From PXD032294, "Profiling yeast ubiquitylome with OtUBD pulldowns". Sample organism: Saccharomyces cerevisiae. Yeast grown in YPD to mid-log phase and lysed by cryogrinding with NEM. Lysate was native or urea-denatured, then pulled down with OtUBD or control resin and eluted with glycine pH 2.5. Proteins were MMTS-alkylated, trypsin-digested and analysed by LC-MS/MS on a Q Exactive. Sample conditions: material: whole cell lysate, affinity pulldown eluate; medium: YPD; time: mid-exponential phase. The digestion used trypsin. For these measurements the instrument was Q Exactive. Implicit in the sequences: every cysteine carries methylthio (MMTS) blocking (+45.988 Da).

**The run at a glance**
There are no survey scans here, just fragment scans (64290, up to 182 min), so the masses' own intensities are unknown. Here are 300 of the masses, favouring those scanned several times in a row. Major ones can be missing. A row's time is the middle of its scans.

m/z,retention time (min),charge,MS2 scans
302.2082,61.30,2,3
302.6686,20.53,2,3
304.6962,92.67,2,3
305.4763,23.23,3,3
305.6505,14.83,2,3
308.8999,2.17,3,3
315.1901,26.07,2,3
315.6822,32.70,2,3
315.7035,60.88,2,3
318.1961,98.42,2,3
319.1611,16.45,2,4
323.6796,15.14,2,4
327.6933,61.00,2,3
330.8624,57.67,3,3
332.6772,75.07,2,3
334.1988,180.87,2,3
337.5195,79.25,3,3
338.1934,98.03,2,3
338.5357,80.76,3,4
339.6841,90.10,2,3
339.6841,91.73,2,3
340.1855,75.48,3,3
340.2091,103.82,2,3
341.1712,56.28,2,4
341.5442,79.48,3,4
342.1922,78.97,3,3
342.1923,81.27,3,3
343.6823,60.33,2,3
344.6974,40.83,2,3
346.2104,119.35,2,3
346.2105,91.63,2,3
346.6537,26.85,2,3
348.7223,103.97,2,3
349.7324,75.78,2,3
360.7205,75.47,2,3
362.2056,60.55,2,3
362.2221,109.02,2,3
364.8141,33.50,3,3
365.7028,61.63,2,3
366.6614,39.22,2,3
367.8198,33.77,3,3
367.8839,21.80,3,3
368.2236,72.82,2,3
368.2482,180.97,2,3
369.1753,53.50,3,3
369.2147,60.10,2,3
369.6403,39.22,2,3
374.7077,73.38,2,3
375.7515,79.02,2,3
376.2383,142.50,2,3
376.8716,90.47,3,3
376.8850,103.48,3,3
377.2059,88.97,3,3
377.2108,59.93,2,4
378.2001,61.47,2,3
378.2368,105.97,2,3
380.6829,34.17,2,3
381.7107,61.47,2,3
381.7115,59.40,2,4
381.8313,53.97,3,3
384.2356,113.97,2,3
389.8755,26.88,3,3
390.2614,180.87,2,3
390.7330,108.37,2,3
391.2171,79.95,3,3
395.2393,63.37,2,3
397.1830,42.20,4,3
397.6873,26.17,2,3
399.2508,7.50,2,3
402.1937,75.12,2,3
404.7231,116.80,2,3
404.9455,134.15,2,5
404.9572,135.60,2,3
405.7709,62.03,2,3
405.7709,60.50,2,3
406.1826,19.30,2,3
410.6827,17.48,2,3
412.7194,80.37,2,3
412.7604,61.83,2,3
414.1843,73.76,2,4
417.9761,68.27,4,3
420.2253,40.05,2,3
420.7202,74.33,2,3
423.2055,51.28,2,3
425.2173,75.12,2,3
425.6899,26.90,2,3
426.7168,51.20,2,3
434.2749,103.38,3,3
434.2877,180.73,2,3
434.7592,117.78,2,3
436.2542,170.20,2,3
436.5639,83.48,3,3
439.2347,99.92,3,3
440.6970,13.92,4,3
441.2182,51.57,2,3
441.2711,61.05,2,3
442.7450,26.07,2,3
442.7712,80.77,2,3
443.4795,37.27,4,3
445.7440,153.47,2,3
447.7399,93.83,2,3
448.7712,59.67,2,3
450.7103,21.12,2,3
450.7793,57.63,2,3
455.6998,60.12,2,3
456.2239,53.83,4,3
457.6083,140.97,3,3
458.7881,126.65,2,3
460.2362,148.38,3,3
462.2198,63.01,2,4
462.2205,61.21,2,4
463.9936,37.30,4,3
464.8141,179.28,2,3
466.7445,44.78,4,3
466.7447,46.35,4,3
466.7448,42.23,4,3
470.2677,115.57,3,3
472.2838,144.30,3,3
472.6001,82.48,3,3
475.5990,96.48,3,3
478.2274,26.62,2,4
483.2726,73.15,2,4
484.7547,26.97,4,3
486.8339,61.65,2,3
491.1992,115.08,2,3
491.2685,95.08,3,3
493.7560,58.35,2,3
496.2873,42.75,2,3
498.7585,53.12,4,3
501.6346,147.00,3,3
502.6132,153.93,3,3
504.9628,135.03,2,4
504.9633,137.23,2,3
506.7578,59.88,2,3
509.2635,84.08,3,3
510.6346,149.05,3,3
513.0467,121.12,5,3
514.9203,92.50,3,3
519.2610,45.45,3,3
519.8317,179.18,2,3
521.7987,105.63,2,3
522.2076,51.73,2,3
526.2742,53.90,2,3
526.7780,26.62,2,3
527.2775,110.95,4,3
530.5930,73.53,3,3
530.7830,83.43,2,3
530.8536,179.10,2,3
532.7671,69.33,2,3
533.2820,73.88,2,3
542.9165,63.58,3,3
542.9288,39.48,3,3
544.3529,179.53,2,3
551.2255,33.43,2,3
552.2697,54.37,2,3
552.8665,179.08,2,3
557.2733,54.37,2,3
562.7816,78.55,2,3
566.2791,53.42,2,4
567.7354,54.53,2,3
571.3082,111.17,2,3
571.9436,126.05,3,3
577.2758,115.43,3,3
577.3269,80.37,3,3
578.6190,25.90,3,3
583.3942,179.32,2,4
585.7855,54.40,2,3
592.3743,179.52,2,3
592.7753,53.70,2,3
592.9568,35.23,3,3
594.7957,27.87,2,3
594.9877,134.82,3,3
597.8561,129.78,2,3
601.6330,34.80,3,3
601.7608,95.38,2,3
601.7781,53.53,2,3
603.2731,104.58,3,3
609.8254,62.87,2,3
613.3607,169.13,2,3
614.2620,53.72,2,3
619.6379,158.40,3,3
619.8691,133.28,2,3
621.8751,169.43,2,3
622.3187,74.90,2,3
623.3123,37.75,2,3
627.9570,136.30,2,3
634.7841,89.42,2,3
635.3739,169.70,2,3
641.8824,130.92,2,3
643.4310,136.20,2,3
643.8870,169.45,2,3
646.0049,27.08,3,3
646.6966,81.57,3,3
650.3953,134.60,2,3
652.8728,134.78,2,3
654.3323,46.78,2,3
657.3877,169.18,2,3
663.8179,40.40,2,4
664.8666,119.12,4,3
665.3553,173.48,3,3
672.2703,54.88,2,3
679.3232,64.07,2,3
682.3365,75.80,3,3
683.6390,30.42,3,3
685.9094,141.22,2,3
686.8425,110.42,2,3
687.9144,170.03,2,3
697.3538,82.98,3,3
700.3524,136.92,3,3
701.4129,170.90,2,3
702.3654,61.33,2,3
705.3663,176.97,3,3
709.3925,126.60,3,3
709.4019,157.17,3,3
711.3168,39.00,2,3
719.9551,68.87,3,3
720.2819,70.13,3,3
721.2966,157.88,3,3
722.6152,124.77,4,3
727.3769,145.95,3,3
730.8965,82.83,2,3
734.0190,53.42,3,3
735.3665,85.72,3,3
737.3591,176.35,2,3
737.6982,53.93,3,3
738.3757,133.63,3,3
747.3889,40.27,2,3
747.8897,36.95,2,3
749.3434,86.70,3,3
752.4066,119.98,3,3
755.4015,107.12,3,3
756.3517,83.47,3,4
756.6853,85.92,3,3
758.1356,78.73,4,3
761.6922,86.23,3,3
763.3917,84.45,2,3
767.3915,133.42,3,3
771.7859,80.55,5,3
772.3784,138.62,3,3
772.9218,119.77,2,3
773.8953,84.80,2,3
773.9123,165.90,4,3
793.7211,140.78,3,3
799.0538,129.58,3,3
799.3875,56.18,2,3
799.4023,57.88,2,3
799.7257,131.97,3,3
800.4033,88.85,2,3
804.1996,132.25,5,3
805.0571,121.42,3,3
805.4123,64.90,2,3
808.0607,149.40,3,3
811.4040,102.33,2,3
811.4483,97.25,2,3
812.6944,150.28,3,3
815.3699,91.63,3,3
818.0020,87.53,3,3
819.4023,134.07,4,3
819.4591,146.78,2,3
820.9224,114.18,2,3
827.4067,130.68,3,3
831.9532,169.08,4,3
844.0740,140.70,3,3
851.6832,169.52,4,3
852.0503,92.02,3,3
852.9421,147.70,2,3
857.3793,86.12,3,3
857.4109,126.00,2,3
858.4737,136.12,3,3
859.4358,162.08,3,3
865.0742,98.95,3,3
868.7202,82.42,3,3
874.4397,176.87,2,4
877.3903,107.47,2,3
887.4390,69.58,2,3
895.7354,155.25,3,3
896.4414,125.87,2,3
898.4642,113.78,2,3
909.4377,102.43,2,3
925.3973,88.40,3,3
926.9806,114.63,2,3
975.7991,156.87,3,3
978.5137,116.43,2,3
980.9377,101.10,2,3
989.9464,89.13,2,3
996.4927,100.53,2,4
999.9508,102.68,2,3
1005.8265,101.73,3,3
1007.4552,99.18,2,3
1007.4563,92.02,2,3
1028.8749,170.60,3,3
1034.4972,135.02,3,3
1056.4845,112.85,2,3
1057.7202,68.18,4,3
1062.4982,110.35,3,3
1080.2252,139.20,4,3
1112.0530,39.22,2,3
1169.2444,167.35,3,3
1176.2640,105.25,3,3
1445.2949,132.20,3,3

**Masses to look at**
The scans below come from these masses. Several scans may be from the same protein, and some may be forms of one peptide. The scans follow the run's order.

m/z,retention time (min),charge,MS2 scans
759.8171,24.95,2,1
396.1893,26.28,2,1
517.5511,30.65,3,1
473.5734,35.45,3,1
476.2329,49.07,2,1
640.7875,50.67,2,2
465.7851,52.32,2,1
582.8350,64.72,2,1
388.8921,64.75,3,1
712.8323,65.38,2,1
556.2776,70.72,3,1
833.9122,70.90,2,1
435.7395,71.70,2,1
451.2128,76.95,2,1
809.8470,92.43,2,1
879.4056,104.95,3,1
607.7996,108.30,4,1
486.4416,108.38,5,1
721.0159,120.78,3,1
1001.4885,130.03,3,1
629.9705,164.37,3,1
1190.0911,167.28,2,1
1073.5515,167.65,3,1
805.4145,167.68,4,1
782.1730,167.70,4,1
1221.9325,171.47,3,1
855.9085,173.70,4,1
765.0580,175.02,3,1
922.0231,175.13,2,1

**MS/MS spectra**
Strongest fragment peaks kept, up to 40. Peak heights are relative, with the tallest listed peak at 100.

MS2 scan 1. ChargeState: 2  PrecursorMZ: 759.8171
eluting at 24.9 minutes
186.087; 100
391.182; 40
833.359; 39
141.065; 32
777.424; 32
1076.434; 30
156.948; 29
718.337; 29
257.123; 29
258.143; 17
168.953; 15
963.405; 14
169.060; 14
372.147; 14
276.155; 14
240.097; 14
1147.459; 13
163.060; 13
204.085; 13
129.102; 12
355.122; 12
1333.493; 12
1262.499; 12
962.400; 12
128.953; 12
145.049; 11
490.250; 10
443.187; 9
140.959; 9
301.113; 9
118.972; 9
ID: ANADANEDNNVDEK (confident)
Protein: Asparagine synthetase [glutamine-hydrolyzing] 2 (ASN2, P49090)
Ion assignments: 186.09: b2; 391.18: y3; 833.36: y7; 1076.43: y9; 718.34: y6; 257.12: b3; 258.14: y2-H2O; 963.41: y8 isotope; 169.06: b2-NH3; 372.15: b4; 276.16: y2; 240.10: b3-NH3; 129.10: y1-H2O; 355.12: b4-NH3; 1262.50: y11; 962.40: y8; 490.25: y4; 443.19: b5; 301.11: internal NAD

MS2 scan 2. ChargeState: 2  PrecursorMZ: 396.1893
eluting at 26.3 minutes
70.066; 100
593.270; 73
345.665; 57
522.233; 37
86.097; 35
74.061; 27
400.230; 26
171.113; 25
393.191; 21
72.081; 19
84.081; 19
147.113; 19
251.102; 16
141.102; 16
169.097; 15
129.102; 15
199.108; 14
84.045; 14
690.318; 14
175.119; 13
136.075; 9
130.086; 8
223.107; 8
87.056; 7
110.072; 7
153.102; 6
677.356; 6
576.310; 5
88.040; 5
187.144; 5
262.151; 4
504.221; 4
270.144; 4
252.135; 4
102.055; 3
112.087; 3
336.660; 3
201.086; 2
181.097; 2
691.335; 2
ID: TPAEMSR (confident)
Protein: Fatty acid synthase subunit alpha (FAS2, P19097)
Ion assignments: 70.07: Imm-P; 593.27: y5; 345.67: y6²⁺; 522.23: y4; 74.06: a1; 171.11: a2; 393.19: y3; 141.10: internal PA-CO; 169.10: internal PA; 199.11: b2; 84.05: Imm-E-H2O; 690.32: y6; 175.12: y1; 262.15: y2; 504.22: y4-H2O; 270.14: b3; 252.14: b3-H2O; 102.06: Imm-E; 112.09: Imm-R-NH3; 336.66: y6-H2O²⁺; 201.09: internal AE; 181.10: b2-H2O

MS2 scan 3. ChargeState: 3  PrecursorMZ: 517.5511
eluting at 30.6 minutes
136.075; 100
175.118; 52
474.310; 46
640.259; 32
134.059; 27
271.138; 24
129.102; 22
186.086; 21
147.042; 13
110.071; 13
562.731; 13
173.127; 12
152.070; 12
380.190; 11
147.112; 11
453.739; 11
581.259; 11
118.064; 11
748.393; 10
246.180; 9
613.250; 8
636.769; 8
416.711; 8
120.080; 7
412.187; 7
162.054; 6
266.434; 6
ID: unassigned

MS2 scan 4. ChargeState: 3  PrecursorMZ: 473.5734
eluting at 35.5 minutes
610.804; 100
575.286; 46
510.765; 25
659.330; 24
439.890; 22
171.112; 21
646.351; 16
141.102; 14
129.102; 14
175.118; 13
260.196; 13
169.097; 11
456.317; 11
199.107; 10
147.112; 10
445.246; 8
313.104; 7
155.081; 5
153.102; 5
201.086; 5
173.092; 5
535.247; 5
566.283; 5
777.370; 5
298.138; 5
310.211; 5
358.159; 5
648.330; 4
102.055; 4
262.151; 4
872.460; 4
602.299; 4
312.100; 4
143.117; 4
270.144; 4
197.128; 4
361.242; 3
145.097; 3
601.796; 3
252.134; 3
Against scan 2, this peptide measures about 627.33 Da heavier. Recurring here: that scan's b2, b3 and y1. Shifted by that mass, divided by the ion's charge: scan 2's y6²⁺ to 659.33 (y12²⁺ here).
ID: TPAEMSRPATTTR (confident)
Protein: Fatty acid synthase subunit alpha (FAS2, P19097)
Ion assignments: 610.80: y11²⁺; 575.29: y10²⁺; 510.77: y9²⁺; 659.33: y12²⁺; 439.89: y12³⁺; 171.11: a2; 646.35: y6; 141.10: internal PA-CO; 175.12: y1; 169.10: internal PA; 199.11: b2; 445.25: y8²⁺; 155.08: internal AT-H2O; 201.09: internal AE; 173.09: internal AT; 566.28: y10-H2O²⁺; 298.14: internal PAE; 102.06: Imm-E; 872.46: y8-NH3; 602.30: y11-H2O²⁺ isotope; 270.14: b3; 145.10: internal AT-CO; 601.80: y11-H2O²⁺; 252.13: b3-H2O

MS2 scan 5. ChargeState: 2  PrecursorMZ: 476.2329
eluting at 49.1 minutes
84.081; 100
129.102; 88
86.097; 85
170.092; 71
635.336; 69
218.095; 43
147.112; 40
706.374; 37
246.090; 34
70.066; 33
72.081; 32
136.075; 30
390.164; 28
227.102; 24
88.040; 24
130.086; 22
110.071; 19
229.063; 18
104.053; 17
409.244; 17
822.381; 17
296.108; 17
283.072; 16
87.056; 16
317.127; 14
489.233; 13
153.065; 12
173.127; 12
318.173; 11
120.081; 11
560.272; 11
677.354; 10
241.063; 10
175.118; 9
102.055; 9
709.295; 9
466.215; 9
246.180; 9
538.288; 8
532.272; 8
ID: NMAPEYVK (confident)
Protein: Protein disulfide-isomerase (PDI1, P17967)
Ion assignments: 84.08: Imm-K-NH3; 129.10: y1-H2O; 635.34: y5; 218.10: a2; 147.11: y1; 706.37: y6; 246.09: b2; 70.07: Imm-P; 72.08: Imm-V; 136.08: Imm-Y; 390.16: internal PEY; 227.10: internal PE; 130.09: y1-NH3; 229.06: b2-NH3; 104.05: Imm-M; 409.24: y3; 87.06: a1; 317.13: b3; 489.23: internal PEYV; 318.17: y5²⁺; 102.06: Imm-E; 246.18: y2; 538.29: y4

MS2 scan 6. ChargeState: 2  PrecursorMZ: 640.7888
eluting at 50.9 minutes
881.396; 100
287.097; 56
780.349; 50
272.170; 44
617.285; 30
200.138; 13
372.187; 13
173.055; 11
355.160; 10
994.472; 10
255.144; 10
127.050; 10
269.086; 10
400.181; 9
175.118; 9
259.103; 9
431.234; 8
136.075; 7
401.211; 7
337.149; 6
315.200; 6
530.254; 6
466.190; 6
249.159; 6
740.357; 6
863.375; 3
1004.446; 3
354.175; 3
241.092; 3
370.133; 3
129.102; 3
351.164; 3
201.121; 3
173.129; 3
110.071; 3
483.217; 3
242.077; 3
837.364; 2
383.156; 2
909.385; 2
ID: N[+0.9840]GNITYSEEPR (confident)
Protein: Fatty acid synthase subunit alpha (FAS2, P19097)
Ion assignments: 881.40: y7; 287.10: b3; 780.35: y6; 272.17: y2; 617.29: y5; 372.19: a4; 173.06: b2; 994.47: y8; 255.14: y2-NH3; 269.09: b3-H2O; 400.18: b4; 175.12: y1; 259.10: a3; 136.08: Imm-Y; 401.21: y3; 530.25: y4; 483.22: b5-H2O; 383.16: b4-NH3

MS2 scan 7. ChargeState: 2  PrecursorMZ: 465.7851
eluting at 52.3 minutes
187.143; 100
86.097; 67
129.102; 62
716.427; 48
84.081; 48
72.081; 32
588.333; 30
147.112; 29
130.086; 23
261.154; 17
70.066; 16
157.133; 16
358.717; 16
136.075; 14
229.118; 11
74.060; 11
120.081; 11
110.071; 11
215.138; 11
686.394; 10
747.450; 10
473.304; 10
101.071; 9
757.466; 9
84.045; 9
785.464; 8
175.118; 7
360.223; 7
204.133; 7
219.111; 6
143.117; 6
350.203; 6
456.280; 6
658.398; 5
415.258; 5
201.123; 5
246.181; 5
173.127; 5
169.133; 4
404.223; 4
ID: TIKDLVGGK (confident)
Protein: Fatty acid synthase subunit alpha (FAS2, P19097)
Ion assignments: 187.14: a2; 86.10: Imm-L/I; 129.10: y1-H2O; 716.43: y7; 84.08: Imm-K-NH3; 72.08: Imm-V; 588.33: y6; 147.11: y1; 130.09: y1-NH3; 261.15: y3; 358.72: y7²⁺; 229.12: internal DL; 74.06: a1; 215.14: b2; 473.30: y5; 360.22: y4; 204.13: y2; 350.20: y7-NH3²⁺; 456.28: y5-NH3; 415.26: y8²⁺; 201.12: internal DL-CO

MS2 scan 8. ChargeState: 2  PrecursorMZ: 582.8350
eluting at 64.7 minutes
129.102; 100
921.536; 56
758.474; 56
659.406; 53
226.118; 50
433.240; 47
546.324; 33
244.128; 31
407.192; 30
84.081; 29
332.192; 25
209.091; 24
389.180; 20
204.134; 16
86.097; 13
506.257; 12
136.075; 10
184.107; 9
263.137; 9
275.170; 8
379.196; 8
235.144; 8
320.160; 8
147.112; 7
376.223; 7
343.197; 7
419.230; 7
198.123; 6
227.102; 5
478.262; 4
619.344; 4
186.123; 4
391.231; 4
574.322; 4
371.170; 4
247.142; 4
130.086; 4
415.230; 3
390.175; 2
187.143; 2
ID: DKYVLITGAGK (confident)
Protein: Fatty acid synthase subunit alpha (FAS2, P19097)
Ion assignments: 129.10: y1-H2O; 921.54: y9; 758.47: y8; 659.41: y7; 226.12: b2-H2O; 433.24: y5; 546.32: y6; 244.13: b2; 407.19: b3; 84.08: Imm-K-NH3; 332.19: y4; 389.18: b3-H2O; 204.13: y2; 86.10: Imm-L/I; 506.26: b4; 136.08: Imm-Y; 263.14: internal YV; 275.17: y3; 379.20: a3; 235.14: internal YV-CO; 147.11: y1; 376.22: internal YVL; 343.20: internal ITGA; 227.10: b2-NH3; 478.26: a4; 619.34: b5; 186.12: y2-H2O; 391.23: internal KYV; 574.32: precursor-NH3²⁺; 130.09: y1-NH3; 415.23: y5-H2O

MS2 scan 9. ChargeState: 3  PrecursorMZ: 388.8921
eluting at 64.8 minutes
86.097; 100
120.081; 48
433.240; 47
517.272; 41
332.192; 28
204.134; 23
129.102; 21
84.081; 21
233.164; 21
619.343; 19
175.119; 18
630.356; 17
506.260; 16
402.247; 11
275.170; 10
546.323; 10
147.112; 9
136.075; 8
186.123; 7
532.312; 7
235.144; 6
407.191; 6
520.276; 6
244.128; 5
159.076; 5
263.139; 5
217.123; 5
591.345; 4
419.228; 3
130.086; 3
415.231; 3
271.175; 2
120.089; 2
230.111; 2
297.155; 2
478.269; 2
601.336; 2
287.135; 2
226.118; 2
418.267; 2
Same neutral mass as scan 8, at another charge and at about the same time. Recurring here: that scan's b4, b5, y1, y2, y3, y4, y5 and y6.
ID: DKYVLITGAGK (confident)
Protein: Fatty acid synthase subunit alpha (FAS2, P19097)
Ion assignments: 86.10: Imm-L/I; 433.24: y5; 332.19: y4; 204.13: y2; 129.10: y1-H2O; 84.08: Imm-K-NH3; 619.34: b5; 506.26: b4; 275.17: y3; 546.32: y6; 147.11: y1; 136.08: Imm-Y; 186.12: y2-H2O; 235.14: internal YV-CO; 407.19: b3; 244.13: b2; 159.08: internal TG; 263.14: internal YV; 217.12: y5²⁺; 591.35: a5; 130.09: y1-NH3; 415.23: y5-H2O; 230.11: internal TGA; 601.34: b5-H2O; 287.14: internal TGAG; 226.12: b2-H2O

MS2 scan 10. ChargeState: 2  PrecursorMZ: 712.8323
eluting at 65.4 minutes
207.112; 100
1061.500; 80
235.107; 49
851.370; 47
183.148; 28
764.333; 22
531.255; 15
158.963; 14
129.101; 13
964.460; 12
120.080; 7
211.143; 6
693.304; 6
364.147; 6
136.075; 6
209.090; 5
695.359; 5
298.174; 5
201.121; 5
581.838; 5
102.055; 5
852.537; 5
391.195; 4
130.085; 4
ID: SFEPLSANSSEEK (confident)
Protein: GTPase-activating protein GYP2 (MDR1, P53258)
Ion assignments: 207.11: a2; 1061.50: y10; 235.11: b2; 851.37: y8; 183.15: internal PL-CO; 764.33: y7; 531.26: y10²⁺; 129.10: y1-H2O; 964.46: y9; 120.08: Imm-F; 211.14: internal PL; 693.30: y6; 364.15: b3; 298.17: internal PLS; 201.12: internal LS; 102.06: Imm-E; 130.09: y1-NH3

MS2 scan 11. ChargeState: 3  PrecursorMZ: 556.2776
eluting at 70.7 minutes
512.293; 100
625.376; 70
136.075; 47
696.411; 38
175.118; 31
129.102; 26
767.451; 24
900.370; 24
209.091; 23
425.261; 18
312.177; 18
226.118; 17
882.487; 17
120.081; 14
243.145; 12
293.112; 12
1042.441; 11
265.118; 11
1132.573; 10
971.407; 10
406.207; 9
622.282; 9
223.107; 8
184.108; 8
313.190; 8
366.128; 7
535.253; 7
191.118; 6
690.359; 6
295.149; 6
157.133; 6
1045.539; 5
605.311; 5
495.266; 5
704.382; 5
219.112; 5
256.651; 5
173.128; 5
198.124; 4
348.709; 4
ID: NKYESYDAALSLHR (confident)
Protein: Fatty acid synthase subunit alpha (FAS2, P19097)
Ion assignments: 512.29: y4; 625.38: y5; 136.08: Imm-Y; 696.41: y6; 175.12: y1; 767.45: y7; 900.37: b7; 425.26: y3; 312.18: y2; 226.12: b2-NH3; 882.49: y8; 243.15: b2; 293.11: internal YE; 1042.44: b9; 265.12: internal YE-CO; 1132.57: y10; 971.41: b8; 406.21: b3; 622.28: b5; 313.19: y5²⁺; 366.13: internal SYD; 535.25: b4; 295.15: y2-NH3; 1045.54: y9; 495.27: y4-NH3; 256.65: y4²⁺; 348.71: y6²⁺

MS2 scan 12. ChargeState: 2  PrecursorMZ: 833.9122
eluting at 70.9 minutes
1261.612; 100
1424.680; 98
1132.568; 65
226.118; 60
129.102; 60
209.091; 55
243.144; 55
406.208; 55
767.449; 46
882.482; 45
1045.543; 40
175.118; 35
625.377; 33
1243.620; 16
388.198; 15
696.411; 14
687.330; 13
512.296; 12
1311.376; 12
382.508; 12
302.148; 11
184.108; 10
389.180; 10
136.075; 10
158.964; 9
The same neutral mass as scan 11, in a different charge state and at about the same time. Recurring here: that scan's y1, y4, y5, y6, y7, y8, y9 and y10.
ID: NKYESYDAALSLHR (confident)
Protein: Fatty acid synthase subunit alpha (FAS2, P19097)
Ion assignments: 1261.61: y11; 1424.68: y12; 1132.57: y10; 226.12: b2-NH3; 243.14: b2; 406.21: b3; 767.45: y7; 882.48: y8; 1045.54: y9; 175.12: y1; 625.38: y5; 388.20: b3-H2O; 696.41: y6; 512.30: y4; 389.18: b3-NH3; 136.08: Imm-Y

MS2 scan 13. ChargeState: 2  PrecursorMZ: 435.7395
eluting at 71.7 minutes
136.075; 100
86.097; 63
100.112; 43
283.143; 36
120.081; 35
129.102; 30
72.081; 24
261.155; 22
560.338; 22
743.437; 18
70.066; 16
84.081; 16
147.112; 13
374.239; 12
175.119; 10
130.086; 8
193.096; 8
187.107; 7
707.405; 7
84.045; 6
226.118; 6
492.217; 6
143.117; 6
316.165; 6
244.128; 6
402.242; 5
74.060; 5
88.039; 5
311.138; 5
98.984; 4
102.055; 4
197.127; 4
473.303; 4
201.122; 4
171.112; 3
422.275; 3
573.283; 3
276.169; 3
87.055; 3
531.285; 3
ID: YFSVINK (confident)
Protein: AP-3 complex subunit mu (APM3, P38153)
Ion assignments: 136.08: Imm-Y; 86.10: Imm-L/I; 283.14: a2; 120.08: Imm-F; 129.10: y1-H2O; 72.08: Imm-V; 261.16: y2; 560.34: y5; 84.08: Imm-K-NH3; 147.11: y1; 374.24: y3; 130.09: y1-NH3; 187.11: internal SV; 707.41: y6; 244.13: y2-NH3; 311.14: b2; 473.30: y4; 87.06: Imm-N

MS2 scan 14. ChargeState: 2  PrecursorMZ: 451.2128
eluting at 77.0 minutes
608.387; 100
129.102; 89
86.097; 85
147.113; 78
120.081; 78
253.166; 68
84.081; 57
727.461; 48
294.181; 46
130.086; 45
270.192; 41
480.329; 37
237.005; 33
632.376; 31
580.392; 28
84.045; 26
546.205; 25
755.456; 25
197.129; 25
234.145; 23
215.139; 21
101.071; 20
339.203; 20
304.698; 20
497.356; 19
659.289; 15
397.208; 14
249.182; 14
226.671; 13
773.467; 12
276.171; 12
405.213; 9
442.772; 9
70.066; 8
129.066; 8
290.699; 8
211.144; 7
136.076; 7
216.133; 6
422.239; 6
ID: EILCYSK (confident)
Protein: Fatty acid synthase subunit alpha (FAS2, P19097)
Ion assignments: 129.10: y1-H2O; 86.10: Imm-L/I; 147.11: y1; 84.08: Imm-K-NH3; 130.09: y1-NH3; 84.05: Imm-E-H2O; 546.21: y4; 234.15: y2; 215.14: a2; 659.29: y5; 397.21: y3; 136.08: Imm-Y; 216.13: y2-H2O

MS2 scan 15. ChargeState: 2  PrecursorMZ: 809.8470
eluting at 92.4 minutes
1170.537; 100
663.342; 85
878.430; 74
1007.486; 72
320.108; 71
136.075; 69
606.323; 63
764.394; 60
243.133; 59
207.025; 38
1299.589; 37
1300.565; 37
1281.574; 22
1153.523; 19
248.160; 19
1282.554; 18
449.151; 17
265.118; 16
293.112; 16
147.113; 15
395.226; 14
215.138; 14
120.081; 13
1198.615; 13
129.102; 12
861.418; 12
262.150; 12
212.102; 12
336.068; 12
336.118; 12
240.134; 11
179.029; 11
ID: GCIEYENTGPNFTK (confident)
Protein: AP-3 complex subunit mu (APM3, P38153)
Ion assignments: 1170.54: y10; 663.34: y6; 878.43: y8; 320.11: b3; 136.08: Imm-Y; 606.32: y5; 764.39: y7; 243.13: internal IE; 207.03: b2; 1299.59: y11; 1281.57: y11-H2O; 1153.52: y10-NH3; 248.16: y2; 1282.55: y11-NH3; 449.15: b4; 265.12: internal EY-CO; 293.11: internal EY; 147.11: y1; 395.23: y3; 215.14: internal IE-CO; 120.08: Imm-F; 129.10: y1-H2O; 212.10: internal PN; 179.03: a2

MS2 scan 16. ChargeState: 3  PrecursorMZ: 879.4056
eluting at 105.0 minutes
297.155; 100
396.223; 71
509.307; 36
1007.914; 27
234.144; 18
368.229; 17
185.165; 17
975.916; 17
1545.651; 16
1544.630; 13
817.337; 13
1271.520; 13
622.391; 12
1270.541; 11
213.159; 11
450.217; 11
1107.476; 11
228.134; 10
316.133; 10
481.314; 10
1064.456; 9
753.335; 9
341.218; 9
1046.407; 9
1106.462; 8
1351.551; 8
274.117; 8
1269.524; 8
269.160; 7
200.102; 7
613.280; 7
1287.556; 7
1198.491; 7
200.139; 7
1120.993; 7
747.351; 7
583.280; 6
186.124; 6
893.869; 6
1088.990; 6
ID: PAQVILPMSPNHGTFGGDGM[+15.9949]YSESK (fairly confident)
Protein: Fatty acid synthase subunit alpha (FAS2, P19097)
Ion assignments: 297.16: b3; 396.22: b4; 509.31: b5; 1007.91: y19²⁺; 234.14: y2; 368.23: a4; 185.17: internal VI-CO; 975.92: y19-CH4SO²⁺; 817.34: y7; 622.39: b6; 213.16: internal VI; 450.22: y4; 228.13: internal QV; 316.13: internal PMS; 481.31: a5; 1064.46: y20²⁺; 753.34: y7-CH4SO; 341.22: internal QVI; 1046.41: y10; 1351.55: y13; 269.16: a3; 200.10: internal AQ; 613.28: y5; 200.14: internal QV-CO; 1120.99: y21²⁺; 893.87: y17²⁺

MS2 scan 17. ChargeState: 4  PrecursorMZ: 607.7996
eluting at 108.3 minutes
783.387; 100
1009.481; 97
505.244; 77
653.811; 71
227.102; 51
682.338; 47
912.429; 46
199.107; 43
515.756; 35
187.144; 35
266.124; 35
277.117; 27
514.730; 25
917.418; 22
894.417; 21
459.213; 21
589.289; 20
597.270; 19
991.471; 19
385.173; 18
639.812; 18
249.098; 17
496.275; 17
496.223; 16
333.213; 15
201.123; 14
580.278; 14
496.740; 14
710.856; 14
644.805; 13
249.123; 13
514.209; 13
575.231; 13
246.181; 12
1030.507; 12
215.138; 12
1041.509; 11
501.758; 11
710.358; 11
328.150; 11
ID: HQHGDKVDIFEIPETGEYSVK (confident)
Protein: Fatty acid synthase subunit alpha (FAS2, P19097)
Ion assignments: 783.39: y7; 1009.48: y9; 505.24: y9²⁺; 653.81: b11²⁺; 227.10: internal PE; 682.34: y6; 912.43: y8; 199.11: internal PE-CO; 515.76: b9²⁺; 266.12: b2; 277.12: internal FE; 917.42: b8; 894.42: y8-H2O; 459.21: b8²⁺; 589.29: b10²⁺; 991.47: y9-H2O; 385.17: b3-H2O; 249.10: b2-NH3; 496.28: y4; 333.21: y3; 710.86: b12²⁺ isotope; 644.81: b11-H2O²⁺; 249.12: internal FE-CO; 575.23: b5; 246.18: y2; 1030.51: b9; 710.36: b12²⁺; 328.15: internal PET

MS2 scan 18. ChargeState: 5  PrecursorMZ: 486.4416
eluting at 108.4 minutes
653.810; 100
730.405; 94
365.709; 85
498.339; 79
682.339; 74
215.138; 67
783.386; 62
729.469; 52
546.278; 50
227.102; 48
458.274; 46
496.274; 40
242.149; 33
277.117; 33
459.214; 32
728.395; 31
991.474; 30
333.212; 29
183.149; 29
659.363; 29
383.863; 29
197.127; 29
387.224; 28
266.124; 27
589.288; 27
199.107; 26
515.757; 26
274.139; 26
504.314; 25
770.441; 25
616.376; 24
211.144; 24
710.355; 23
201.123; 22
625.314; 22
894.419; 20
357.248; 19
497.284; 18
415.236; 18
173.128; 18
The same neutral mass as scan 17, in a different charge state and at about the same time. The peaks in common include scan 17's b9²⁺, b10²⁺, b11²⁺, b12²⁺, y3, y4, y6 and y7.
ID: HQHGDKVDIFEIPETGEYSVK (confident)
Protein: Fatty acid synthase subunit alpha (FAS2, P19097)
Ion assignments: 653.81: b11²⁺; 682.34: y6; 783.39: y7; 496.27: y4; 459.21: b8²⁺; 991.47: y9-H2O; 333.21: y3; 266.12: b2; 589.29: b10²⁺; 515.76: b9²⁺; 710.36: b12²⁺; 625.31: y5; 894.42: y8-H2O

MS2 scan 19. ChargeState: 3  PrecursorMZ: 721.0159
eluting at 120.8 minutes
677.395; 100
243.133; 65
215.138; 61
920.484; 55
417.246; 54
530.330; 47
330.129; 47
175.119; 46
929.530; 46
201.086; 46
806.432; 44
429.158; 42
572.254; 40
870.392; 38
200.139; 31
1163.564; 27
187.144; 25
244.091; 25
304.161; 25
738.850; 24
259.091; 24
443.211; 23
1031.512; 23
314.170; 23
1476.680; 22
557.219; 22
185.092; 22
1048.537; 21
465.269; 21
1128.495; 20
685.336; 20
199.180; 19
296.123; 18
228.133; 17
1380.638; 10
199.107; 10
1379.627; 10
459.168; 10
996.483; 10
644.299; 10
ID: LEAEEIPSEDQNEFLLER (confident)
Protein: Fatty acid synthase subunit alpha (FAS2, P19097)
Ion assignments: 677.40: y5; 243.13: b2; 215.14: a2; 920.48: y7; 417.25: y3; 530.33: y4; 330.13: internal EAE; 175.12: y1; 201.09: internal EA; 806.43: y6; 429.16: internal PSED; 572.25: b5; 1163.56: y9; 244.09: internal DQ; 304.16: y2; 738.85: y12²⁺; 259.09: internal EE; 443.21: b4; 1031.51: y8-NH3; 314.17: b3; 1476.68: y12; 557.22: internal PSEDQ; 185.09: internal PS; 1048.54: y8; 685.34: b6; 1380.64: y11 isotope; 1379.63: y11; 459.17: internal EAEE

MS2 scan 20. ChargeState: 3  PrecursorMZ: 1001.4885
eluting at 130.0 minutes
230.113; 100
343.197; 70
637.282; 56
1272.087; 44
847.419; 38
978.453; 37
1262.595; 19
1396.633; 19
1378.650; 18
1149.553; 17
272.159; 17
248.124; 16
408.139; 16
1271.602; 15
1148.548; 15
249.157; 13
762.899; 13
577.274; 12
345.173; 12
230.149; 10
ID: TKDYEPLMSTETPLPLHNDNSGTVLGTA as its M+1 isotope (fairly confident)
Protein: Rhomboid-type serine protease 2 (RBD2, Q12270)
Ion assignments: 230.11: y3-H2O; 343.20: y4-H2O; 637.28: b5; 847.42: b7; 978.45: b8; 1262.60: b23-H2O²⁺; 1396.63: b12; 1378.65: y14-NH3; 1149.55: b10-H2O isotope; 272.16: internal LGT; 248.12: y3; 408.14: internal DYE; 1271.60: b23²⁺; 1148.55: b10-H2O; 577.27: internal PLHND; 345.17: b3; 230.15: b2

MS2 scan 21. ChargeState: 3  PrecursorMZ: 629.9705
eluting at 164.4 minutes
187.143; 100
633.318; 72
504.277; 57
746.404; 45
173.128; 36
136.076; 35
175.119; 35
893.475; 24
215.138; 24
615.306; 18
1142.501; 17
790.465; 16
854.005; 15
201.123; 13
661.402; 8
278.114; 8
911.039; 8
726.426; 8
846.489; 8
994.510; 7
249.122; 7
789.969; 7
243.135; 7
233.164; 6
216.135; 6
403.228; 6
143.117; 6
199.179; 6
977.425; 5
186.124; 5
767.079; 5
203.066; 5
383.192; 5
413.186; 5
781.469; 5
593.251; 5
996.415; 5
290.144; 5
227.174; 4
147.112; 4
ID: SKGPLDCFTFLETIDR (confident)
Protein: AP-3 complex subunit mu (APM3, P38153)
Ion assignments: 187.14: internal TI-CO; 633.32: y5; 504.28: y4; 746.40: y6; 175.12: y1; 893.48: y7; 215.14: internal TI; 615.31: y5-H2O; 1142.50: b10; 994.51: y8; 249.12: internal FT; 243.14: internal LE; 216.14: b2; 403.23: y3; 977.43: b9-H2O; 186.12: internal KG; 383.19: internal GPLD; 290.14: y2

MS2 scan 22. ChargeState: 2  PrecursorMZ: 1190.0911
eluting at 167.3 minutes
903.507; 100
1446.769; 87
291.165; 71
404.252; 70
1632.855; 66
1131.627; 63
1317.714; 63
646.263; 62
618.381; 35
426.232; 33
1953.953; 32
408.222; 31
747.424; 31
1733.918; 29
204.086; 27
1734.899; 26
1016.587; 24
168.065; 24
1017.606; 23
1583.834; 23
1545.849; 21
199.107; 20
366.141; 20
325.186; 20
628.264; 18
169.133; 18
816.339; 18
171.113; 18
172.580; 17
ID: TPVGACATSVESVDIGVETILSGK (confident)
Protein: Fatty acid synthase subunit alpha (FAS2, P19097)
Ion assignments: 903.51: y9; 1446.77: y14; 291.17: y3; 404.25: y4; 1632.86: y16; 1131.63: y11; 1317.71: y13; 646.26: b7; 618.38: y6; 426.23: b5; 1953.95: y19; 408.22: b5-H2O; 747.42: y7; 1733.92: y17; 1016.59: y10; 1545.85: y15; 199.11: b2; 325.19: internal PVGA; 628.26: b7-H2O; 816.34: b9-H2O; 171.11: a2

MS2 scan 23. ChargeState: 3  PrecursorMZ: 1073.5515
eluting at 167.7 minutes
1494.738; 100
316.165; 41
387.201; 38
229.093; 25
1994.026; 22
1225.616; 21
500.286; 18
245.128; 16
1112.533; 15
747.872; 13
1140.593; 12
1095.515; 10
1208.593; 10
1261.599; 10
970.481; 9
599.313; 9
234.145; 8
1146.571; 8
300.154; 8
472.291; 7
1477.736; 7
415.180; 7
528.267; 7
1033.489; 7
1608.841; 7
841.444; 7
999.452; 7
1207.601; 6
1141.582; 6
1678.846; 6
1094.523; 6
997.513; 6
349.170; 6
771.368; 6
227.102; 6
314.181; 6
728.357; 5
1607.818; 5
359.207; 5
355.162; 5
ID: NGGLGWDLDAIIPFAAIPEQGIELEHIDSK (fairly confident)
Protein: Fatty acid synthase subunit alpha (FAS2, P19097)
Ion assignments: 1494.74: y13; 316.17: internal PFA; 387.20: internal PFAA; 229.09: b3; 1994.03: y18; 1225.62: b12; 500.29: internal PFAAI; 245.13: internal PF; 1112.53: b11; 747.87: y13²⁺; 1140.59: y10; 1095.52: b11-NH3; 1208.59: b12-NH3; 970.48: y8; 599.31: y5; 234.15: y2; 300.15: internal LDA; 415.18: internal DLDA; 841.44: y7; 999.45: b10; 1207.60: b12-H2O; 1678.85: y15; 1094.52: b11-H2O; 997.51: y18²⁺; 349.17: y3; 227.10: internal PE; 728.36: y6; 1607.82: y14; 355.16: internal PEQ

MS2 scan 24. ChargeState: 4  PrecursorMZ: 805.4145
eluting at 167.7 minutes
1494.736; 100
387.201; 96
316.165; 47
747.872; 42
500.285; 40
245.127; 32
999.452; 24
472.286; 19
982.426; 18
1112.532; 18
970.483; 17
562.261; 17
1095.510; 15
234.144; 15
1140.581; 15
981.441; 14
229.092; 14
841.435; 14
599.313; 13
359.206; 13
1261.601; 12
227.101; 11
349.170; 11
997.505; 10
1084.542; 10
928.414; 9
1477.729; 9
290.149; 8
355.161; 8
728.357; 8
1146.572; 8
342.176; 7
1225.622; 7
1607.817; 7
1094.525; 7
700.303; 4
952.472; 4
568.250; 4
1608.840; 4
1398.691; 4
Same neutral mass as scan 23, in a different charge state and at about the same time. Recurring here: that scan's y6, y7, y8, y10, y13, y13²⁺, y14 and y18²⁺.
ID: NGGLGWDLDAIIPFAAIPEQGIELEHIDSK (confident)
Protein: Fatty acid synthase subunit alpha (FAS2, P19097)
Ion assignments: 1494.74: y13; 387.20: internal PFAA; 316.17: internal PFA; 747.87: y13²⁺; 500.29: internal PFAAI; 245.13: internal PF; 999.45: b10; 982.43: b10-NH3; 1112.53: b11; 970.48: y8; 1095.51: b11-NH3; 234.14: y2; 1140.58: y10; 981.44: b10-H2O; 229.09: b3; 841.44: y7; 599.31: y5; 227.10: internal PE; 349.17: y3; 997.51: y18²⁺; 1084.54: a11; 928.41: b9; 1477.73: y13-NH3; 290.15: internal FAA; 355.16: internal PEQ; 728.36: y6; 342.18: b4; 1225.62: b12; 1607.82: y14; 1094.53: b11-H2O; 700.30: b7; 952.47: y8-H2O; 568.25: b6-NH3

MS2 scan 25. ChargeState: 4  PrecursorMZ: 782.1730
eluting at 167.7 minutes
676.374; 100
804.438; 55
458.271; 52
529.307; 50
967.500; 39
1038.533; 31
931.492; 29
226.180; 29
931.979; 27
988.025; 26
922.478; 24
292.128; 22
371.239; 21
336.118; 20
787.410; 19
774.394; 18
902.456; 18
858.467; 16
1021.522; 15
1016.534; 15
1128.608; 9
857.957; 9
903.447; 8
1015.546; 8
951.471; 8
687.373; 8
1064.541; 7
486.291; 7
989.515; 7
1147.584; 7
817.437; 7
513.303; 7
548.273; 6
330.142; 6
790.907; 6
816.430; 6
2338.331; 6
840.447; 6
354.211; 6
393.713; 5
ID: MKPEVEQELAHILLTELLAYQFASPVR (fairly confident)
Protein: Fatty acid synthase subunit alpha (FAS2, P19097)
Ion assignments: 676.37: y6; 804.44: y7; 458.27: y4; 529.31: y5; 967.50: y8; 1038.53: y9; 931.49: b16²⁺; 988.03: b17²⁺; 922.48: b16-H2O²⁺; 292.13: internal YQ; 371.24: y3; 787.41: y7-NH3; 858.47: b15-H2O²⁺ isotope; 857.96: b15-H2O²⁺; 817.44: b21³⁺; 354.21: y3-NH3; 393.71: y7-H2O²⁺

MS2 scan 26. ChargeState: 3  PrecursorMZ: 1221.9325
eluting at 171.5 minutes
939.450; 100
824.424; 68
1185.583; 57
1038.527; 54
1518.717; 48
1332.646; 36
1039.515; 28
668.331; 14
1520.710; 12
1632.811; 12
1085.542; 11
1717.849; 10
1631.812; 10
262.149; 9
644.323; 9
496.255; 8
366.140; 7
ID: EKDTVAELQAQLDYLNAELGEFFVN[+0.9840]GVATSFSR as its M+1 isotope (fairly confident)
Protein: Fatty acid synthase subunit alpha (FAS2, P19097)
Ion assignments: 939.45: y9; 824.42: y8; 1185.58: y11; 1038.53: y10; 1518.72: y14; 1332.65: y12; 668.33: y6; 1632.81: y15 isotope; 1085.54: b10; 1717.85: b15; 1631.81: y15; 262.15: y2; 644.32: b6; 496.26: y4

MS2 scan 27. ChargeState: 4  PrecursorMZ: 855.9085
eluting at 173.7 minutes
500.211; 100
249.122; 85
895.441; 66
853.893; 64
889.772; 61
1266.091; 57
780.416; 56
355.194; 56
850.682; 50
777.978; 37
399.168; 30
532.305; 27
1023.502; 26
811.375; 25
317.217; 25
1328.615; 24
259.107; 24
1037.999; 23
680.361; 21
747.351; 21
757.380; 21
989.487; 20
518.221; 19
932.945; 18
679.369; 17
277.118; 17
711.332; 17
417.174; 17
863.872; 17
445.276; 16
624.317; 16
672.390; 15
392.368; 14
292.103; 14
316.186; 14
ID: EFGTTPEKPEETPLEELAETFQDTFSGALGK + a sodium ion in place of a proton (+21.982 Da) (site open) (tentative)
Protein: Fatty acid synthase subunit alpha (FAS2, P19097), if the peptide is right
Ion assignments: 249.12: a2; 895.44: y9; 1266.09: y23²⁺; 780.42: y8; 355.19: internal PEK; 532.31: y6; 1023.50: y10; 317.22: y3; 1328.62: b12-H2O; 259.11: b2-H2O; 1038.00: y19²⁺; 747.35: y14²⁺; 989.49: y18²⁺; 518.22: b5-H2O; 932.95: y17²⁺; 679.37: y7; 277.12: b2; 417.17: b4-H2O; 445.28: y5

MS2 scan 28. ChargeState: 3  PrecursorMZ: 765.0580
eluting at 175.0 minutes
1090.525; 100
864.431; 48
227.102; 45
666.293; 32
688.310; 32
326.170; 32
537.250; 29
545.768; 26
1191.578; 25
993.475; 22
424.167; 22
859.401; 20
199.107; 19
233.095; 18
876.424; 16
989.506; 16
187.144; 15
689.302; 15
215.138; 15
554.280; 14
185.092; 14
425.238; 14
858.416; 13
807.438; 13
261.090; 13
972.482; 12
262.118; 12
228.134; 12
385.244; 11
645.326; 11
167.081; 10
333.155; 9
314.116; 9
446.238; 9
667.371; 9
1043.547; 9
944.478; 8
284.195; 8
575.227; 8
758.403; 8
ID: EMAFNLLGLLTPEVVELCQK (confident)
Protein: Fatty acid synthase subunit alpha (FAS2, P19097)
Ion assignments: 1090.53: y9; 864.43: y7; 227.10: internal PE; 666.29: y5; 688.31: b6-H2O; 326.17: internal PEV; 537.25: y4; 545.77: y9²⁺; 1191.58: y10; 993.48: y8; 424.17: y3; 859.40: b8-NH3; 199.11: internal TP; 233.10: a2; 876.42: b8; 989.51: b9; 187.14: internal LT-CO; 689.30: b6-NH3; 215.14: internal LT; 554.28: internal PEVVE; 425.24: internal PEVV; 858.42: b8-H2O; 261.09: b2; 972.48: b9-NH3; 262.12: internal FN; 228.13: internal NL; 385.24: internal GLLT; 333.16: internal AFN; 314.12: b3-H2O; 446.24: internal AFNL; 284.20: internal LLG; 575.23: b5-H2O

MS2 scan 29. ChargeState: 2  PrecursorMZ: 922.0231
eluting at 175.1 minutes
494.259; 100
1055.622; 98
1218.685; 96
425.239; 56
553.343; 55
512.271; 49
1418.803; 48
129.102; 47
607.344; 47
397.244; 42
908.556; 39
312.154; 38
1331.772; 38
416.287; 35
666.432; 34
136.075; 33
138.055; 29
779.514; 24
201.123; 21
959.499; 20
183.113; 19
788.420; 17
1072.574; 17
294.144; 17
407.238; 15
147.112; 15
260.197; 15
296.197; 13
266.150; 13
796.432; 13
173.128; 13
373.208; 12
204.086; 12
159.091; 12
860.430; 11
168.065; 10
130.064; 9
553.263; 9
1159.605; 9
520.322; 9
ID: [-17.0265]-QSLLSLYFEIIHGVLK (confident)
Protein: Fatty acid synthase subunit alpha (FAS2, P19097)
Ion assignments: 494.26: b5-H2O; 1055.62: y9; 1218.69: y10; 425.24: b4; 553.34: y5; 512.27: b5; 1418.80: y12; 129.10: y1-H2O; 607.34: b6-H2O; 397.24: a4; 908.56: y8; 312.15: b3; 1331.77: y11; 416.29: y4; 666.43: y6; 136.08: Imm-Y; 779.51: y7; 201.12: internal SL; 183.11: internal SL-H2O; 788.42: b7; 294.14: b3-H2O; 407.24: internal IHGV; 147.11: y1; 260.20: y2; 173.13: internal SL-CO; 553.26: internal LYFE; 1159.61: b10-H2O

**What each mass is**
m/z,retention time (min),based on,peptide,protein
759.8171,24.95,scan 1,ANADANEDNNVDEK,ASN2
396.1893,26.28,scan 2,TPAEMSR,FAS2
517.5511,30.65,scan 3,not assigned,-
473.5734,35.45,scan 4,TPAEMSRPATTTR,FAS2
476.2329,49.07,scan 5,NMAPEYVK,PDI1
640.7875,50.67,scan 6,N[+0.9840]GNITYSEEPR,FAS2
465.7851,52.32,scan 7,TIKDLVGGK,FAS2
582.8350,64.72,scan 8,DKYVLITGAGK,FAS2
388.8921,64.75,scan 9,DKYVLITGAGK,FAS2
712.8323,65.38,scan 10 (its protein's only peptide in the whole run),SFEPLSANSSEEK,MDR1 (rests on one peptide)
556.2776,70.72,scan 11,NKYESYDAALSLHR,FAS2
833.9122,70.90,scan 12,NKYESYDAALSLHR,FAS2
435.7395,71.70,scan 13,YFSVINK,APM3
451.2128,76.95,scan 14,EILCYSK,FAS2
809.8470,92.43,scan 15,GCIEYENTGPNFTK,APM3
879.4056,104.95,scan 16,PAQVILPMSPNHGTFGGDGM[+15.9949]YSESK,FAS2
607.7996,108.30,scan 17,HQHGDKVDIFEIPETGEYSVK,FAS2
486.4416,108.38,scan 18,HQHGDKVDIFEIPETGEYSVK,FAS2
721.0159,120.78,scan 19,LEAEEIPSEDQNEFLLER,FAS2
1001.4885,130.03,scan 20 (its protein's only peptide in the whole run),TKDYEPLMSTETPLPLHNDNSGTVLGTA as its M+1 isotope,RBD2 (rests on one peptide)
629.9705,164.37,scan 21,SKGPLDCFTFLETIDR,APM3
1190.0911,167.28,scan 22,TPVGACATSVESVDIGVETILSGK,FAS2
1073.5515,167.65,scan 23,NGGLGWDLDAIIPFAAIPEQGIELEHIDSK,FAS2
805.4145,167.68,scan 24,NGGLGWDLDAIIPFAAIPEQGIELEHIDSK,FAS2
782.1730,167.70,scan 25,MKPEVEQELAHILLTELLAYQFASPVR,FAS2
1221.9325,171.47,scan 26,EKDTVAELQAQLDYLNAELGEFFVN[+0.9840]GVATSFSR as its M+1 isotope,FAS2
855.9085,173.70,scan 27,"EFGTTPEKPEETPLEELAETFQDTFSGALGK plus a sodium ion in place of a proton (+21.982 Da), site not determined (only a guess)","FAS2, if the peptide is right"
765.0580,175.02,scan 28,EMAFNLLGLLTPEVVELCQK,FAS2
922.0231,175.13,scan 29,[-17.0265]-QSLLSLYFEIIHGVLK,FAS2

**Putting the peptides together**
- Scans 2, 4, 6, 7, 8, 9, 11, 12, 14, 16, 17, 18, 19, 22, 23, 24, 25, 26, 28 and 29: 16 peptides of Fatty acid synthase subunit alpha (FAS2, P19097). These scans cover residues 1-27, 63-83, 171-179, 364-396, 411-426, 506-516, 675-685, 758-787, 819-843, 900-919, 1146-1166, 1300-1323, 1361-1373 and 1472-1489 of its 1887 residues. Scan 27 may belong here too.
- Scans 13, 15 and 21: 3 peptides of AP-3 complex subunit mu (APM3, P38153). These scans cover residues 65-71, 83-98 and 413-426 of its 483 residues.